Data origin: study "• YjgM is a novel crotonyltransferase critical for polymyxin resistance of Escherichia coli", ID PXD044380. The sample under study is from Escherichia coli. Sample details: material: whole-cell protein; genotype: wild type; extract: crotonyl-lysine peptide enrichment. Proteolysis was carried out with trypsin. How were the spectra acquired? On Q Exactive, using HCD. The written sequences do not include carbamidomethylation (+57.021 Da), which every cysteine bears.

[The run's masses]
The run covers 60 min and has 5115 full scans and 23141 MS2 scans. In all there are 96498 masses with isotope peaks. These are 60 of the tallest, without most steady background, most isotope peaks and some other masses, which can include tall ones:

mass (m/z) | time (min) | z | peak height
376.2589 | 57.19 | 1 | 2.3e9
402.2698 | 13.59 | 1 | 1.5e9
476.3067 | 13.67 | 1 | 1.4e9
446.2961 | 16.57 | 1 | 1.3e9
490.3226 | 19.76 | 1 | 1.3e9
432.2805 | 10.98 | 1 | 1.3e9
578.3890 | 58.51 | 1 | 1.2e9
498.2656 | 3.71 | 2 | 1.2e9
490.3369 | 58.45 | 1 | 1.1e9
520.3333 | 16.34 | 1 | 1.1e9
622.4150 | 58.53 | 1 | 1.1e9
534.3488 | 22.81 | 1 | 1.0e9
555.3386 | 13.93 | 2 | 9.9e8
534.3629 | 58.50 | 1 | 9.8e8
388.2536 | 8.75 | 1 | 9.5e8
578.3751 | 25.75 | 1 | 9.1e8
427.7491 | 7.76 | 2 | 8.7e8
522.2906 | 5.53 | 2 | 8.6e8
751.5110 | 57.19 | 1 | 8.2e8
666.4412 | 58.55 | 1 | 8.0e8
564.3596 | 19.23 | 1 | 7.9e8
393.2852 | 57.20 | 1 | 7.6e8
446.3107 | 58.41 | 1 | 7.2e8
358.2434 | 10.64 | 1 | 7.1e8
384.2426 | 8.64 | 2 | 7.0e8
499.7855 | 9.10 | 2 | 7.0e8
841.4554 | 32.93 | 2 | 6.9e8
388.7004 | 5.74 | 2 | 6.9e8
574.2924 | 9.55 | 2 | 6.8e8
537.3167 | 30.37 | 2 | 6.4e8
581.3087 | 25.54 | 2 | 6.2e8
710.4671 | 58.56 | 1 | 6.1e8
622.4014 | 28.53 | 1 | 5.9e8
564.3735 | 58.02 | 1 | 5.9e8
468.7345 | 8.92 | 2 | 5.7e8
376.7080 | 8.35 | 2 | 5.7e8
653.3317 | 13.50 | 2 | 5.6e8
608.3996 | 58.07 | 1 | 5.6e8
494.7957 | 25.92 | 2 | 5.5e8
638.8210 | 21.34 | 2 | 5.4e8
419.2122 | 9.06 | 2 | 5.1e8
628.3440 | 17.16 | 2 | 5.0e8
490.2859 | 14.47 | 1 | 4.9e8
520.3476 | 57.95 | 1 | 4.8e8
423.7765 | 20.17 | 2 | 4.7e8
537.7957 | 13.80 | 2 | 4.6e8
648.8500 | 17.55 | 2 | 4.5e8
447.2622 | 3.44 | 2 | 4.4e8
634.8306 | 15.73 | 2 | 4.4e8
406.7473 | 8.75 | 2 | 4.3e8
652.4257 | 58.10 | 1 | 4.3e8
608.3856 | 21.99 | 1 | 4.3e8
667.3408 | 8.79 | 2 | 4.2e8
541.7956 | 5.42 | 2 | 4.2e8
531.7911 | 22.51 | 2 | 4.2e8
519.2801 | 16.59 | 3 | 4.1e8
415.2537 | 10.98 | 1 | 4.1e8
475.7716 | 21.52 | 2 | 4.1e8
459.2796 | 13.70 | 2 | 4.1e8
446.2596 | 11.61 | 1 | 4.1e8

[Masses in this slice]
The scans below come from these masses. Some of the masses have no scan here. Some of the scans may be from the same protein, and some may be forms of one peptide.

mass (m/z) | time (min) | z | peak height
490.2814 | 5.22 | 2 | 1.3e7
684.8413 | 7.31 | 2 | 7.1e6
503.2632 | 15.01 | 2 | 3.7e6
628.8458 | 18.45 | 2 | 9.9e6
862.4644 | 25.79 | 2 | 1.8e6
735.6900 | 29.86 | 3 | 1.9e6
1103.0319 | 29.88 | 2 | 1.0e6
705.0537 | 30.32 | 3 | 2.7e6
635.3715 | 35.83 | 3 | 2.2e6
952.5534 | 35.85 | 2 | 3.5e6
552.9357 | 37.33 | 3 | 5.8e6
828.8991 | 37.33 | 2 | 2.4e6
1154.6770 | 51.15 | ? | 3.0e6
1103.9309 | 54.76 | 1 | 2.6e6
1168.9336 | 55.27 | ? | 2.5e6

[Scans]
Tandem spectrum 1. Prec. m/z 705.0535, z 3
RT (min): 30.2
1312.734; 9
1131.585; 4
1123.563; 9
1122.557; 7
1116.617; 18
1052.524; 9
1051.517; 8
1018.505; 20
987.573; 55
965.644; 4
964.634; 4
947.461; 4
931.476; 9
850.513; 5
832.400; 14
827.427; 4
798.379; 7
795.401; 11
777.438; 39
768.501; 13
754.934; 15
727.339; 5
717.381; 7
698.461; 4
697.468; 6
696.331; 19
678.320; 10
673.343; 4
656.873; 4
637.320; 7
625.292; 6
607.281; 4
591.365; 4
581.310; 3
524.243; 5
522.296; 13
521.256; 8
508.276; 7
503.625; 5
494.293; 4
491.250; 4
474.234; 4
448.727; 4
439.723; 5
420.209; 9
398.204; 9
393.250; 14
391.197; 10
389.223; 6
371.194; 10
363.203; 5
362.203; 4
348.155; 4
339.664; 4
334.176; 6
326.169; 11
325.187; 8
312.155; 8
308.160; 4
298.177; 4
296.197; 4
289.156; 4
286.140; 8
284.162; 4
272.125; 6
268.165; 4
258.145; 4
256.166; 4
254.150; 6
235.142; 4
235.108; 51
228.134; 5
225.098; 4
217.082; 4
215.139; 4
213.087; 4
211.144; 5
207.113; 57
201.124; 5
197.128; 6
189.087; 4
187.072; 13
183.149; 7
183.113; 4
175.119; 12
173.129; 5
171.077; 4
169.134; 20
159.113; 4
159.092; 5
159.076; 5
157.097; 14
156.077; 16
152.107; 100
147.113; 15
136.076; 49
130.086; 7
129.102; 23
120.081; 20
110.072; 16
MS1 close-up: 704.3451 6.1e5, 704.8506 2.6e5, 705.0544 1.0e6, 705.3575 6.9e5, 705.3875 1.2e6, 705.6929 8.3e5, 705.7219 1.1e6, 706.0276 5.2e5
Potential peptides:
- AYVGVDPVK(+68.03)EPIPVRPTAH - probable
Protein: Fumarate reductase flavoprotein subunit (frdA, P00363)
Labelled peaks:
110.072  imm. H
136.076  imm. Y
156.077  y1
207.113  a2
235.108  b2
256.166  internal VGV
272.125  internal GVD
312.155  internal VDP
334.176  b3
363.203  a4
371.194  internal VGVD
389.223  y7++
391.197  b4
393.250  internal PVK(+68.03)
494.293  y9++
508.276  internal DPVK(+68.03)
522.296  internal PVK(+68.03)E
581.310  y5
656.873  y11++
717.381  b13++
754.934  y13++
777.438  y7
987.573  y9
1116.617  y10
1312.734  y11

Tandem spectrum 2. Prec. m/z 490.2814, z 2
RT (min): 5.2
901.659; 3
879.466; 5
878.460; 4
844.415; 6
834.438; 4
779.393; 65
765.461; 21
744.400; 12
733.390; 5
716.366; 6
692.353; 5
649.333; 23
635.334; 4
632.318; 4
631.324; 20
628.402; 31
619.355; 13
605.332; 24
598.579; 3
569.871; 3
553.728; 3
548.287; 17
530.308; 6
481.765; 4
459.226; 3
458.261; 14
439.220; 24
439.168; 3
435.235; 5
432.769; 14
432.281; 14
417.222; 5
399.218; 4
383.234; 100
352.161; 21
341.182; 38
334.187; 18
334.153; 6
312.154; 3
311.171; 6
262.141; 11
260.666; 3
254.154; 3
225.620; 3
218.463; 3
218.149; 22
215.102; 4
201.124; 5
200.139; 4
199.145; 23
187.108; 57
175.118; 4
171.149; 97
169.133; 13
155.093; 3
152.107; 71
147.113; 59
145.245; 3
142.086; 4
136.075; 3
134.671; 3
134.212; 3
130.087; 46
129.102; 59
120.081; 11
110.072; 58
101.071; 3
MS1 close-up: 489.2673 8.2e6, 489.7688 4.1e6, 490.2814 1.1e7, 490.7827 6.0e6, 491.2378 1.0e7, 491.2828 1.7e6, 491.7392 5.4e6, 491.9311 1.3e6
Potential peptides:
- DVHK(+68.03)TIAK - secure
Protein: Leucine--tRNA ligase (leuS, P07813)
Labelled peaks:
110.072  imm. H
129.102  y1-H2O
130.087  y1-NH3
147.113  y1
187.108  a2
200.139  y2-H2O
201.124  y2-NH3
215.102  b2
218.149  y2
334.153  b3-H2O
334.187  internal HK(+68.03)
352.161  b3
383.234  y6++
417.222  internal HK(+68.03)T-H2O
432.281  y4
432.769  y7++
435.235  internal HK(+68.03)T
481.765  p-NH3++
548.287  b4
628.402  y5
631.324  b5-H2O
649.333  b5
744.400  b6-H2O
765.461  y6

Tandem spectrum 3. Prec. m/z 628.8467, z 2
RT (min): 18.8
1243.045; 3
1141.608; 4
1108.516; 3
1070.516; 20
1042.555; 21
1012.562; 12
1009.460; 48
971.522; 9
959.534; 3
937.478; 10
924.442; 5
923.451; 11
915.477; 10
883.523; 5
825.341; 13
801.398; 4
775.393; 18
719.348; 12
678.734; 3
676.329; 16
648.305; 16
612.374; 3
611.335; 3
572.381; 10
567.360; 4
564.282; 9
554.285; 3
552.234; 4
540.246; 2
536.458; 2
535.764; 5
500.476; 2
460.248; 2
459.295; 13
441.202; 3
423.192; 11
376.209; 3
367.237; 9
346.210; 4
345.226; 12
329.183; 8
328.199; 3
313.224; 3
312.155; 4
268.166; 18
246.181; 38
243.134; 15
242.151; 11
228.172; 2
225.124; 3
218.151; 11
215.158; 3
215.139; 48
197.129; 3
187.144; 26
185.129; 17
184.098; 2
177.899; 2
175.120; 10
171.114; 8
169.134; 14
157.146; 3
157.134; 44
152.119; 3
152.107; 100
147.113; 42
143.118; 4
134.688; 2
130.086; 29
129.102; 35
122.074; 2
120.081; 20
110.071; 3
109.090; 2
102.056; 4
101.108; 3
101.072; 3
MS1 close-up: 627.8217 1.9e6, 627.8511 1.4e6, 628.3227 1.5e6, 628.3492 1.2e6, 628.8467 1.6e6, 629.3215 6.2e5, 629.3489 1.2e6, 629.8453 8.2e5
Potential peptides:
- TIAK(+68.03)VTDDIGR - secure
Protein: Leucine--tRNA ligase (leuS, P07813)
Labelled peaks:
175.120  y1
187.144  a2
197.129  b2-H2O
215.139  b2
268.166  b3-H2O
328.199  y3-NH3
345.226  y3
367.237  internal AK(+68.03)V
460.248  y4
676.329  y6
775.393  y7
971.522  y8
1042.555  y9

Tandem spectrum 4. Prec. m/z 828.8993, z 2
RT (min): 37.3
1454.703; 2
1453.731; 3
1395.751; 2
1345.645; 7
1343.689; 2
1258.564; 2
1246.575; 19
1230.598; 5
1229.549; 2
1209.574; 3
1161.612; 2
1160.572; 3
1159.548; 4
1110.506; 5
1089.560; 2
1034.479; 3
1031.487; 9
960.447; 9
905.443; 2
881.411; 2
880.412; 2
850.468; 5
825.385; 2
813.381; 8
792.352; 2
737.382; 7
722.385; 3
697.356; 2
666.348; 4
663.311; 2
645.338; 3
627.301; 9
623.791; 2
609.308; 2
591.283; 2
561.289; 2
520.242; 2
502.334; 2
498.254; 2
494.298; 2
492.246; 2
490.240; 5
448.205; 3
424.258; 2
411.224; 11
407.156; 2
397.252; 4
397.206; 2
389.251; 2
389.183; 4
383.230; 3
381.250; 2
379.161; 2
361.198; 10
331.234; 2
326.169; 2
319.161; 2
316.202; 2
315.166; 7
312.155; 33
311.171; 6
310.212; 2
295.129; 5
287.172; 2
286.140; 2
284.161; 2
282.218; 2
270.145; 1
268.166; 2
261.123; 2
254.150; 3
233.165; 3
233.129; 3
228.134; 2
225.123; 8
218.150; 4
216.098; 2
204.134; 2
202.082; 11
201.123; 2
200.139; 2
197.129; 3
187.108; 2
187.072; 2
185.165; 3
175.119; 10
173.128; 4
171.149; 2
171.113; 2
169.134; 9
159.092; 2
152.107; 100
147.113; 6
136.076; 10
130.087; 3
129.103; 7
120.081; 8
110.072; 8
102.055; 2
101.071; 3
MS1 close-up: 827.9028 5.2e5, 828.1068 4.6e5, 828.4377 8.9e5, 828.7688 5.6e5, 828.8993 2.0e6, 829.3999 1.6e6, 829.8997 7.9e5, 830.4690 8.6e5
Potential peptides:
- DK(+68.03)VSQAFWHEWR - secure
Protein: Fumarate reductase flavoprotein subunit (frdA, P00363)
Labelled peaks:
101.071  imm. Q
102.055  imm. E
110.072  imm. H
120.081  imm. F
159.092  imm. W
175.119  y1
284.161  a2
295.129  b2-NH3
312.155  b2
315.166  internal VSQ
361.198  y2
383.230  a3
411.224  b3
490.240  y3
498.254  b4
623.791  y9++
627.301  y4
697.356  b6
813.381  y5
960.447  y6
1031.487  y7
1159.548  y8
1229.549  y9-NH3
1246.575  y9
1345.645  y10

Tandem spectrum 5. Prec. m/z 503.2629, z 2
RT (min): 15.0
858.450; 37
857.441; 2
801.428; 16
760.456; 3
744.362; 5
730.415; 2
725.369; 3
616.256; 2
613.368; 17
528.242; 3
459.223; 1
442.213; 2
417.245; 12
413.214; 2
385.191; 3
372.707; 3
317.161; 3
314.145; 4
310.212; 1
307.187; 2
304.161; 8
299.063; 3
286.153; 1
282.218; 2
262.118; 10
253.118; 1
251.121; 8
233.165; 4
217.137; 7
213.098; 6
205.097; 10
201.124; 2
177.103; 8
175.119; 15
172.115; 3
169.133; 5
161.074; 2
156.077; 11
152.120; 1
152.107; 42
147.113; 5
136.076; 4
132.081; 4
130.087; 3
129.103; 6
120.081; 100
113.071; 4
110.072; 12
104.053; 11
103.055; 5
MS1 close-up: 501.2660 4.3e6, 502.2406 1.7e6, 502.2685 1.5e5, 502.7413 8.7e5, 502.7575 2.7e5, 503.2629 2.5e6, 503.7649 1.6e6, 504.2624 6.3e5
Potential peptides:
- FGGMK(+68.03)IER - secure
Protein: Fumarate reductase flavoprotein subunit (frdA, P00363)
Labelled peaks:
104.053  imm. M
120.081  imm. F
175.119  y1
177.103  a2
205.097  b2
262.118  b3
282.218  internal K(+68.03)I-CO
286.153  y2-H2O
304.161  y2
307.187  y4++
310.212  internal K(+68.03)I
372.707  y5++
385.191  internal GMK(+68.03)
417.245  y3
442.213  internal GGMK(+68.03)
613.368  y4
801.428  y6
858.450  y7

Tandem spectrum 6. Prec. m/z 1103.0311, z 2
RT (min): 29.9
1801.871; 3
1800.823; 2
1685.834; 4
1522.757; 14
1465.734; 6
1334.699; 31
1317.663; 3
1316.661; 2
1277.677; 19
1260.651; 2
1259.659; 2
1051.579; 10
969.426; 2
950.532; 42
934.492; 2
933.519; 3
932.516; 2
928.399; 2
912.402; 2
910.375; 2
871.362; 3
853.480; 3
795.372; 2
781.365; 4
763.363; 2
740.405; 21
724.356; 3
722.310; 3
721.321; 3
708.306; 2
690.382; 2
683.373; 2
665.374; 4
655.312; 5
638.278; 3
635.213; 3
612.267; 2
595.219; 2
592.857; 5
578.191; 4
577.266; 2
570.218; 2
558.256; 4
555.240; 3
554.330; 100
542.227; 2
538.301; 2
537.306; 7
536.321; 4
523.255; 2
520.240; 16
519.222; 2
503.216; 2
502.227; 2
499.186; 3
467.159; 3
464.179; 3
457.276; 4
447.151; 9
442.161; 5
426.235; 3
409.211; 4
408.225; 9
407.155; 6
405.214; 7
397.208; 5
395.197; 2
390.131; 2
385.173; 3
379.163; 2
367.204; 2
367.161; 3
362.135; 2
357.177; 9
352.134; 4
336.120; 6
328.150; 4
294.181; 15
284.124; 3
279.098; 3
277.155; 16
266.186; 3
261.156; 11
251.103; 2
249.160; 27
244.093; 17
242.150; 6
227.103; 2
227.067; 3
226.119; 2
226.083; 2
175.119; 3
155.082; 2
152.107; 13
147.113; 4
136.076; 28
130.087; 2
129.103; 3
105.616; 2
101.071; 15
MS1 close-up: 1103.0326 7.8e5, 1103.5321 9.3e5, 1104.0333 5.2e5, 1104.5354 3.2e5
Potential peptides:
- YLQDYGMGPETPLGEPK(+68.03)NK - secure
Protein: Fumarate reductase flavoprotein subunit (frdA, P00363)
Labelled peaks:
101.071  imm. Q
129.103  y1-H2O
130.087  y1-NH3
136.076  imm. Y
147.113  y1
155.082  internal GP
227.103  internal PE
242.150  internal LQ
244.093  internal QD
249.160  a2
251.103  internal DY-CO
261.156  y2
266.186  internal PK(+68.03)-CO
277.155  b2
279.098  internal DY
284.124  internal GPE
294.181  internal PK(+68.03)
328.150  internal PET
336.120  internal DYG
352.134  internal YGM
357.177  internal LQD
385.173  internal GPET
397.208  internal PLGE
405.214  b3
407.155  internal QDY
408.225  internal PK(+68.03)N
457.276  y3
464.179  internal QDYG
467.159  internal DYGM
502.227  b4-H2O
503.216  b4-NH3
520.240  b4
536.321  y4-H2O
537.306  y4-NH3
554.330  y4
683.373  y5
690.382  internal PLGEPK(+68.03)
722.310  b6-H2O
853.480  y7
871.362  b7
910.375  b8-H2O
932.516  y8-H2O
950.532  y8
1051.579  y9
1259.659  y11-H2O
1260.651  y11-NH3
1277.677  y11
1317.663  y12-NH3
1334.699  y12
1465.734  y13
1522.757  y14
1685.834  y15

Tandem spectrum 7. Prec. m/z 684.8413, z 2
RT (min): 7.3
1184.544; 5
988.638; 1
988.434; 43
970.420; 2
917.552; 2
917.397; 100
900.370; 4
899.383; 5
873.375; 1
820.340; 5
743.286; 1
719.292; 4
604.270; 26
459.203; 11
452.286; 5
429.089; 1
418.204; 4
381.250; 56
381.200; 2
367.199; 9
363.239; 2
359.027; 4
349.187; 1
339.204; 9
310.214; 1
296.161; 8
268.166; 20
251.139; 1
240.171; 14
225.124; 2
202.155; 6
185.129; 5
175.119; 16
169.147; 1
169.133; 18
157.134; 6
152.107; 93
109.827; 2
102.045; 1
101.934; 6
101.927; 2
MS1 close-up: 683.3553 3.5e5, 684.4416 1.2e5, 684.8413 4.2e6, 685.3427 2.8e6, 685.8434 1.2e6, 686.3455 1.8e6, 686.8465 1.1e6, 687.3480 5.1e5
Potential peptides:
- LAK(+68.03)APTDGEQDR - secure
Protein: Leucine--tRNA ligase (leuS, P07813)
Labelled peaks:
157.134  a2
175.119  y1
185.129  b2
240.171  internal AK(+68.03)-CO
268.166  internal AK(+68.03)
339.204  internal AK(+68.03)A
363.239  b3-H2O
381.250  b3
418.204  y3
452.286  b4
459.203  y8++
604.270  y5
719.292  y6
820.340  y7
899.383  y8-H2O
900.370  y8-NH3
917.397  y8
970.420  y9-H2O
988.434  y9
1184.544  y10

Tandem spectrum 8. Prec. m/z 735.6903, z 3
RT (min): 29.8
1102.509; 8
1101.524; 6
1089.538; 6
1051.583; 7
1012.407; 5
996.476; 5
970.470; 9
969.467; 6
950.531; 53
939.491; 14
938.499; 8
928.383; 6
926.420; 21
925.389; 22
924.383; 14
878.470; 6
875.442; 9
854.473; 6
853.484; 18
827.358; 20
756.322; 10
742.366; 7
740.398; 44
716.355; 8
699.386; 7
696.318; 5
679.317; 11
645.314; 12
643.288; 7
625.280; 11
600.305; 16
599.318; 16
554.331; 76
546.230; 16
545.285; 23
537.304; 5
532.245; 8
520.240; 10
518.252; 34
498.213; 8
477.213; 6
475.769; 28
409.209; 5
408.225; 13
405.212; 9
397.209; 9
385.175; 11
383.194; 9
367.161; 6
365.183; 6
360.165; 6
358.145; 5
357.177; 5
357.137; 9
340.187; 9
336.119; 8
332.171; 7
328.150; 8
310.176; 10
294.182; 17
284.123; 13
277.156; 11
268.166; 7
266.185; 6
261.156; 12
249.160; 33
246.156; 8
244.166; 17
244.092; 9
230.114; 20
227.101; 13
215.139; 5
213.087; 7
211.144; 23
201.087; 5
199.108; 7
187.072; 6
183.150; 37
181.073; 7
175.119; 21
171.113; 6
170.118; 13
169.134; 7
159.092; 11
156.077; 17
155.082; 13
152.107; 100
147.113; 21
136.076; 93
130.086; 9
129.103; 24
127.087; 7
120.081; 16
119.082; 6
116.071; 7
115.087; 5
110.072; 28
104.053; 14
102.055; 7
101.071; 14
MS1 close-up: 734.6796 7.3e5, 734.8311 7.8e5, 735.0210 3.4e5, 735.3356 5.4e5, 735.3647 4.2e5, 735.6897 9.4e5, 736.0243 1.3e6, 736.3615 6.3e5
The same neutral mass as scan 6, at another charge and at about the same time. The peaks in common include that scan's b3, b4, y1, y2, y4, y7, y8 and y9.
Potential peptides:
- YLQDYGMGPETPLGEPK(+68.03)NK - secure
Protein: Fumarate reductase flavoprotein subunit (frdA, P00363)
Labelled peaks:
101.071  imm. Q
102.055  imm. E
104.053  imm. M
129.103  y1-H2O
130.086  y1-NH3
136.076  imm. Y
147.113  y1
249.160  a2
261.156  y2
268.166  internal PLG
277.156  b2
284.123  internal GPE
328.150  internal PET
336.119  internal DYG
357.177  internal LQD
385.175  internal GPET
397.209  internal PLGE
405.212  b3
408.225  internal PK(+68.03)N
475.769  y8++
520.240  b4
537.304  y4-NH3
554.331  y4
740.398  y6
853.484  y7
928.383  b8
950.531  y8
1051.583  y9

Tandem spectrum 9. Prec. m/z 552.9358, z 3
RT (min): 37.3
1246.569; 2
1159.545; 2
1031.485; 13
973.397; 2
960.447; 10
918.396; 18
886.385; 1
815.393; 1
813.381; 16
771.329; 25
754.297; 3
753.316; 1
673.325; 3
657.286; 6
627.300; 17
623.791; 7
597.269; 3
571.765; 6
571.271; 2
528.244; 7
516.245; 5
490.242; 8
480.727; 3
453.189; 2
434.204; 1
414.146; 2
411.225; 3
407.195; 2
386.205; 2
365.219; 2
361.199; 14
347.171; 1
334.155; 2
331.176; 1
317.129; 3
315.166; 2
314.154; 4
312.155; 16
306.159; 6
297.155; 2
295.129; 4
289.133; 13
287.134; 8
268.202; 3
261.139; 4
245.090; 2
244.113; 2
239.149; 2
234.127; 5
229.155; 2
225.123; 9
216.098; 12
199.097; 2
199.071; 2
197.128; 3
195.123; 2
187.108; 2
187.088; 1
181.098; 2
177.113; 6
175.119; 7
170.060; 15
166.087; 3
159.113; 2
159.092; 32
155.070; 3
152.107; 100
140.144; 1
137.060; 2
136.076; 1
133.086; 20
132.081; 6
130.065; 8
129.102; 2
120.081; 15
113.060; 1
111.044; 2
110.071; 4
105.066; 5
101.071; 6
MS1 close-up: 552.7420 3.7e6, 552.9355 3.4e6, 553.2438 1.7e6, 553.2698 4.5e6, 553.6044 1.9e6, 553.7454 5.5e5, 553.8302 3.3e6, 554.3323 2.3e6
The same neutral mass as scan 4, at another charge and at about the same time. Recurring here: that scan's y3, y4, y5, y6, y7, y8, y9 and y9++.
Potential peptides:
- DK(+68.03)VSQAFWHEWR - secure
Protein: Fumarate reductase flavoprotein subunit (frdA, P00363)
Labelled peaks:
101.071  imm. Q
110.071  imm. H
120.081  imm. F
159.092  imm. W
175.119  y1
287.134  internal SQA
295.129  b2-NH3
297.155  internal VSQ-H2O
312.155  b2
314.154  y4++
315.166  internal VSQ
347.171  internal QAF
361.199  y2
386.205  internal VSQA
407.195  y5++
411.225  b3
434.204  internal SQAF
453.189  internal WHE
480.727  y6++
490.242  y3
516.245  y7++
571.271  y8-H2O++
571.765  y8-NH3++
623.791  y9++
627.300  y4
673.325  y10++
813.381  y5
960.447  y6
1031.485  y7
1159.545  y8
1246.569  y9

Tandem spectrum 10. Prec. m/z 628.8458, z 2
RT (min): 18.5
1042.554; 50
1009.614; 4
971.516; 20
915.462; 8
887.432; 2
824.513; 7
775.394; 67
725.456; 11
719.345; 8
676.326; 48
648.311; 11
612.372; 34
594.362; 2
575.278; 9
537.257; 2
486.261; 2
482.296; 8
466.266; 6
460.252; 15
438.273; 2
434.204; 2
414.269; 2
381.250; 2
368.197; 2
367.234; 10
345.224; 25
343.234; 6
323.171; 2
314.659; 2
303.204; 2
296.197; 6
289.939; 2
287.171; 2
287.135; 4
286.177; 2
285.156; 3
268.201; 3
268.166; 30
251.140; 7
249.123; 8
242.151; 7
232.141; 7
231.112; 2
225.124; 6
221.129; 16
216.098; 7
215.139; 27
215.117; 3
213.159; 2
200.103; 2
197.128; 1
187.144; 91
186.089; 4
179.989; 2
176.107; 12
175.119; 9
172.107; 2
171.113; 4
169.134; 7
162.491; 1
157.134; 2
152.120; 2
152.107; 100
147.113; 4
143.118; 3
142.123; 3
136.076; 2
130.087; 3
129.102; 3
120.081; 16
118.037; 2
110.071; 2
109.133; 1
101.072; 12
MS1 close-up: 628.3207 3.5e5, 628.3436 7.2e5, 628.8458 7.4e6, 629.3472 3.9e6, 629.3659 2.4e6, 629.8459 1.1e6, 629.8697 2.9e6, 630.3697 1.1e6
Same precursor as scan 3 and at about the same time. Shared peaks include scan 3's b2, y1, y3, y4, y6, y7, y8 and y9.
Potential peptides:
- TIAK(+68.03)VTDDIGR - secure
Protein: Leucine--tRNA ligase (leuS, P07813)
Labelled peaks:
143.118  internal IG-CO
171.113  internal IG
175.119  y1
187.144  a2
197.128  b2-H2O
215.117  y2-NH3
215.139  b2
232.141  y2
268.166  b3-H2O
268.201  internal K(+68.03)V-CO
286.177  b3
296.197  internal K(+68.03)V
345.224  y3
367.234  internal AK(+68.03)V
381.250  internal IAK(+68.03)
460.252  y4
482.296  b4
486.261  y8++
575.278  y5
676.326  y6
775.394  y7
971.516  y8
1042.554  y9

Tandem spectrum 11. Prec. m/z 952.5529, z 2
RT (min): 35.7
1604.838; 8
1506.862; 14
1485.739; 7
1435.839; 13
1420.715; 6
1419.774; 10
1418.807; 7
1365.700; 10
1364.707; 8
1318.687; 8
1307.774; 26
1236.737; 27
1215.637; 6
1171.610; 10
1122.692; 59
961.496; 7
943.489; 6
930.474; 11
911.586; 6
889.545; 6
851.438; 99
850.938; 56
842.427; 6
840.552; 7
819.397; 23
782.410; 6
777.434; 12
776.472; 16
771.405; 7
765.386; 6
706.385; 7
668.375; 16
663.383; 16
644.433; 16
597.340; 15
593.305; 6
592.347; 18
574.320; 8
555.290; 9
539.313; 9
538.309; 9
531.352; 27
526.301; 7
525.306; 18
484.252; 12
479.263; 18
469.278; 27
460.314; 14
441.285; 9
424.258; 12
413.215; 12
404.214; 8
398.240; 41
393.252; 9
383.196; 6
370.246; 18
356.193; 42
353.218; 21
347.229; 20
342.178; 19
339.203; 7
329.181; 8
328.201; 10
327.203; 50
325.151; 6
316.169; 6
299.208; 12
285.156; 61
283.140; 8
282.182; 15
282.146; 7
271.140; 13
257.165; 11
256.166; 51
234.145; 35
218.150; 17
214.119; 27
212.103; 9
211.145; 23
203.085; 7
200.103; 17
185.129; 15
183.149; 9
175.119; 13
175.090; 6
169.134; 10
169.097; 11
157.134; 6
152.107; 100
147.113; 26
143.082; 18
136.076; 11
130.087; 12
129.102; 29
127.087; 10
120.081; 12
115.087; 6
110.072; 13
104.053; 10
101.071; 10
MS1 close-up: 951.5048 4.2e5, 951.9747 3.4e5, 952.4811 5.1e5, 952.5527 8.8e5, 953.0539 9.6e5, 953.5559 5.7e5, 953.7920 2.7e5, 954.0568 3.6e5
Potential peptides:
- AAIAAAQANPNAK(+68.03)IALISK - secure
Protein: Fumarate reductase flavoprotein subunit (frdA, P00363)
Labelled peaks:
101.071  imm. Q
115.087  a2
129.102  y1-H2O
130.087  y1-NH3
143.082  b2
147.113  y1
214.119  internal AAA
234.145  y2
256.166  b3
271.140  internal AAQ
283.140  internal ANP
299.208  a4
327.203  b4
342.178  internal AAAQ
347.229  y3
370.246  a5
398.240  b5
441.285  a6
460.314  y4
469.278  b6
479.263  internal PNAK(+68.03)
531.352  y5
592.347  internal PNAK(+68.03)I
597.340  b7
644.433  y6
663.383  internal PNAK(+68.03)IA
668.375  b8
765.386  b9-NH3
782.410  b9
840.552  y7
911.586  y8
1122.692  y10
1236.737  y11
1307.774  y12
1418.807  y13-NH3
1435.839  y13
1506.862  y14

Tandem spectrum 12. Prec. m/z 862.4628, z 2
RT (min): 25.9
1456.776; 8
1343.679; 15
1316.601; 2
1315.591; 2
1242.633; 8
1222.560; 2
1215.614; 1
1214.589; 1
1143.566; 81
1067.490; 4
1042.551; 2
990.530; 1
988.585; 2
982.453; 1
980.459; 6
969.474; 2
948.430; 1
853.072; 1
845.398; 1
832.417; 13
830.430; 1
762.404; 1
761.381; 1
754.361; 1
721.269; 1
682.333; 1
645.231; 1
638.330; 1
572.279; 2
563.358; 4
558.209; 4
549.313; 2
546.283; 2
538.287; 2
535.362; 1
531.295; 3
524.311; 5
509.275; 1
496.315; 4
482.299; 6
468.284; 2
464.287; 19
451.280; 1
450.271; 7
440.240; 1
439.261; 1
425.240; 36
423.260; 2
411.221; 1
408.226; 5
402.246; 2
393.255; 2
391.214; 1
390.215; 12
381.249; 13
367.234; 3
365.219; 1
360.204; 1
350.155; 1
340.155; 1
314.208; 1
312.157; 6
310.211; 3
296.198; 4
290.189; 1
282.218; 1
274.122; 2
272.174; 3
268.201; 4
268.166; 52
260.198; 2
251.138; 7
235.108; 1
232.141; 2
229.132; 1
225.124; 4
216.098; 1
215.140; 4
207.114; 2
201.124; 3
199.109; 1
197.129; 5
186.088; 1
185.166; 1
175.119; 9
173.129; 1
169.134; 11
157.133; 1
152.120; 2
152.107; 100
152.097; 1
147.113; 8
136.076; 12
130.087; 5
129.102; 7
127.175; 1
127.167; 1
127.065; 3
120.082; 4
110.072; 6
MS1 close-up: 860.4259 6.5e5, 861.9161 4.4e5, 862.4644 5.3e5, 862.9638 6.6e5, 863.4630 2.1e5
Potential peptides:
- AK(+68.03)ITVPVDATEEQVR - secure
Protein: Leucine--tRNA ligase (leuS, P07813)
Labelled peaks:
169.134  internal VP-CO
173.129  internal TV-CO
175.119  y1
197.129  internal VP
201.124  internal TV
215.140  internal IT
251.138  b2-NH3
268.166  b2
282.218  internal K(+68.03)I-CO
296.198  internal VPV
310.211  internal K(+68.03)I
312.157  internal PVD
314.208  internal ITV
381.249  b3
402.246  y3
411.221  internal VPVD
464.287  b4-H2O
482.299  b4
563.358  b5-H2O
761.381  y6
832.417  y7
1143.566  y10
1242.633  y11
1343.679  y12
1456.776  y13

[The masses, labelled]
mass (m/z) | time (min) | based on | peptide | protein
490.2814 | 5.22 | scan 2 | DVHK(+68.03)TIAK | leuS
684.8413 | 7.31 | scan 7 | LAK(+68.03)APTDGEQDR | leuS
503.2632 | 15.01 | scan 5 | FGGMK(+68.03)IER | frdA
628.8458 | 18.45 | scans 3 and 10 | TIAK(+68.03)VTDDIGR | leuS
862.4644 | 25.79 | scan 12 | AK(+68.03)ITVPVDATEEQVR | leuS
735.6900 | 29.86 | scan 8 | YLQDYGMGPETPLGEPK(+68.03)NK | frdA
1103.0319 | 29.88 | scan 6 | YLQDYGMGPETPLGEPK(+68.03)NK | frdA
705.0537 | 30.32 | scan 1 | AYVGVDPVK(+68.03)EPIPVRPTAH | frdA
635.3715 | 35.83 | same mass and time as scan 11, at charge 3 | AAIAAAQANPNAK(+68.03)IALISK | frdA
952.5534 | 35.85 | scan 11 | AAIAAAQANPNAK(+68.03)IALISK | frdA
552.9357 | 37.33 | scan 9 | DK(+68.03)VSQAFWHEWR | frdA
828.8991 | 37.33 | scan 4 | DK(+68.03)VSQAFWHEWR | frdA
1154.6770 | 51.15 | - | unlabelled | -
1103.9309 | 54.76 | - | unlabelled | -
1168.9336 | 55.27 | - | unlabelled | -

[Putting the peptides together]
- Scans 1, 4, 5, 6, 8, 9 and 11: 5 peptides of Fumarate reductase flavoprotein subunit (frdA, P00363). These scans cover residues 20-38, 117-124, 263-281, 289-300 and 338-356 of its 602 residues.
- Scans 2, 3, 7, 10 and 12: 4 peptides of Leucine--tRNA ligase (leuS, P07813). These scans cover residues 704-718, 736-747 and 812-826 of its 860 residues.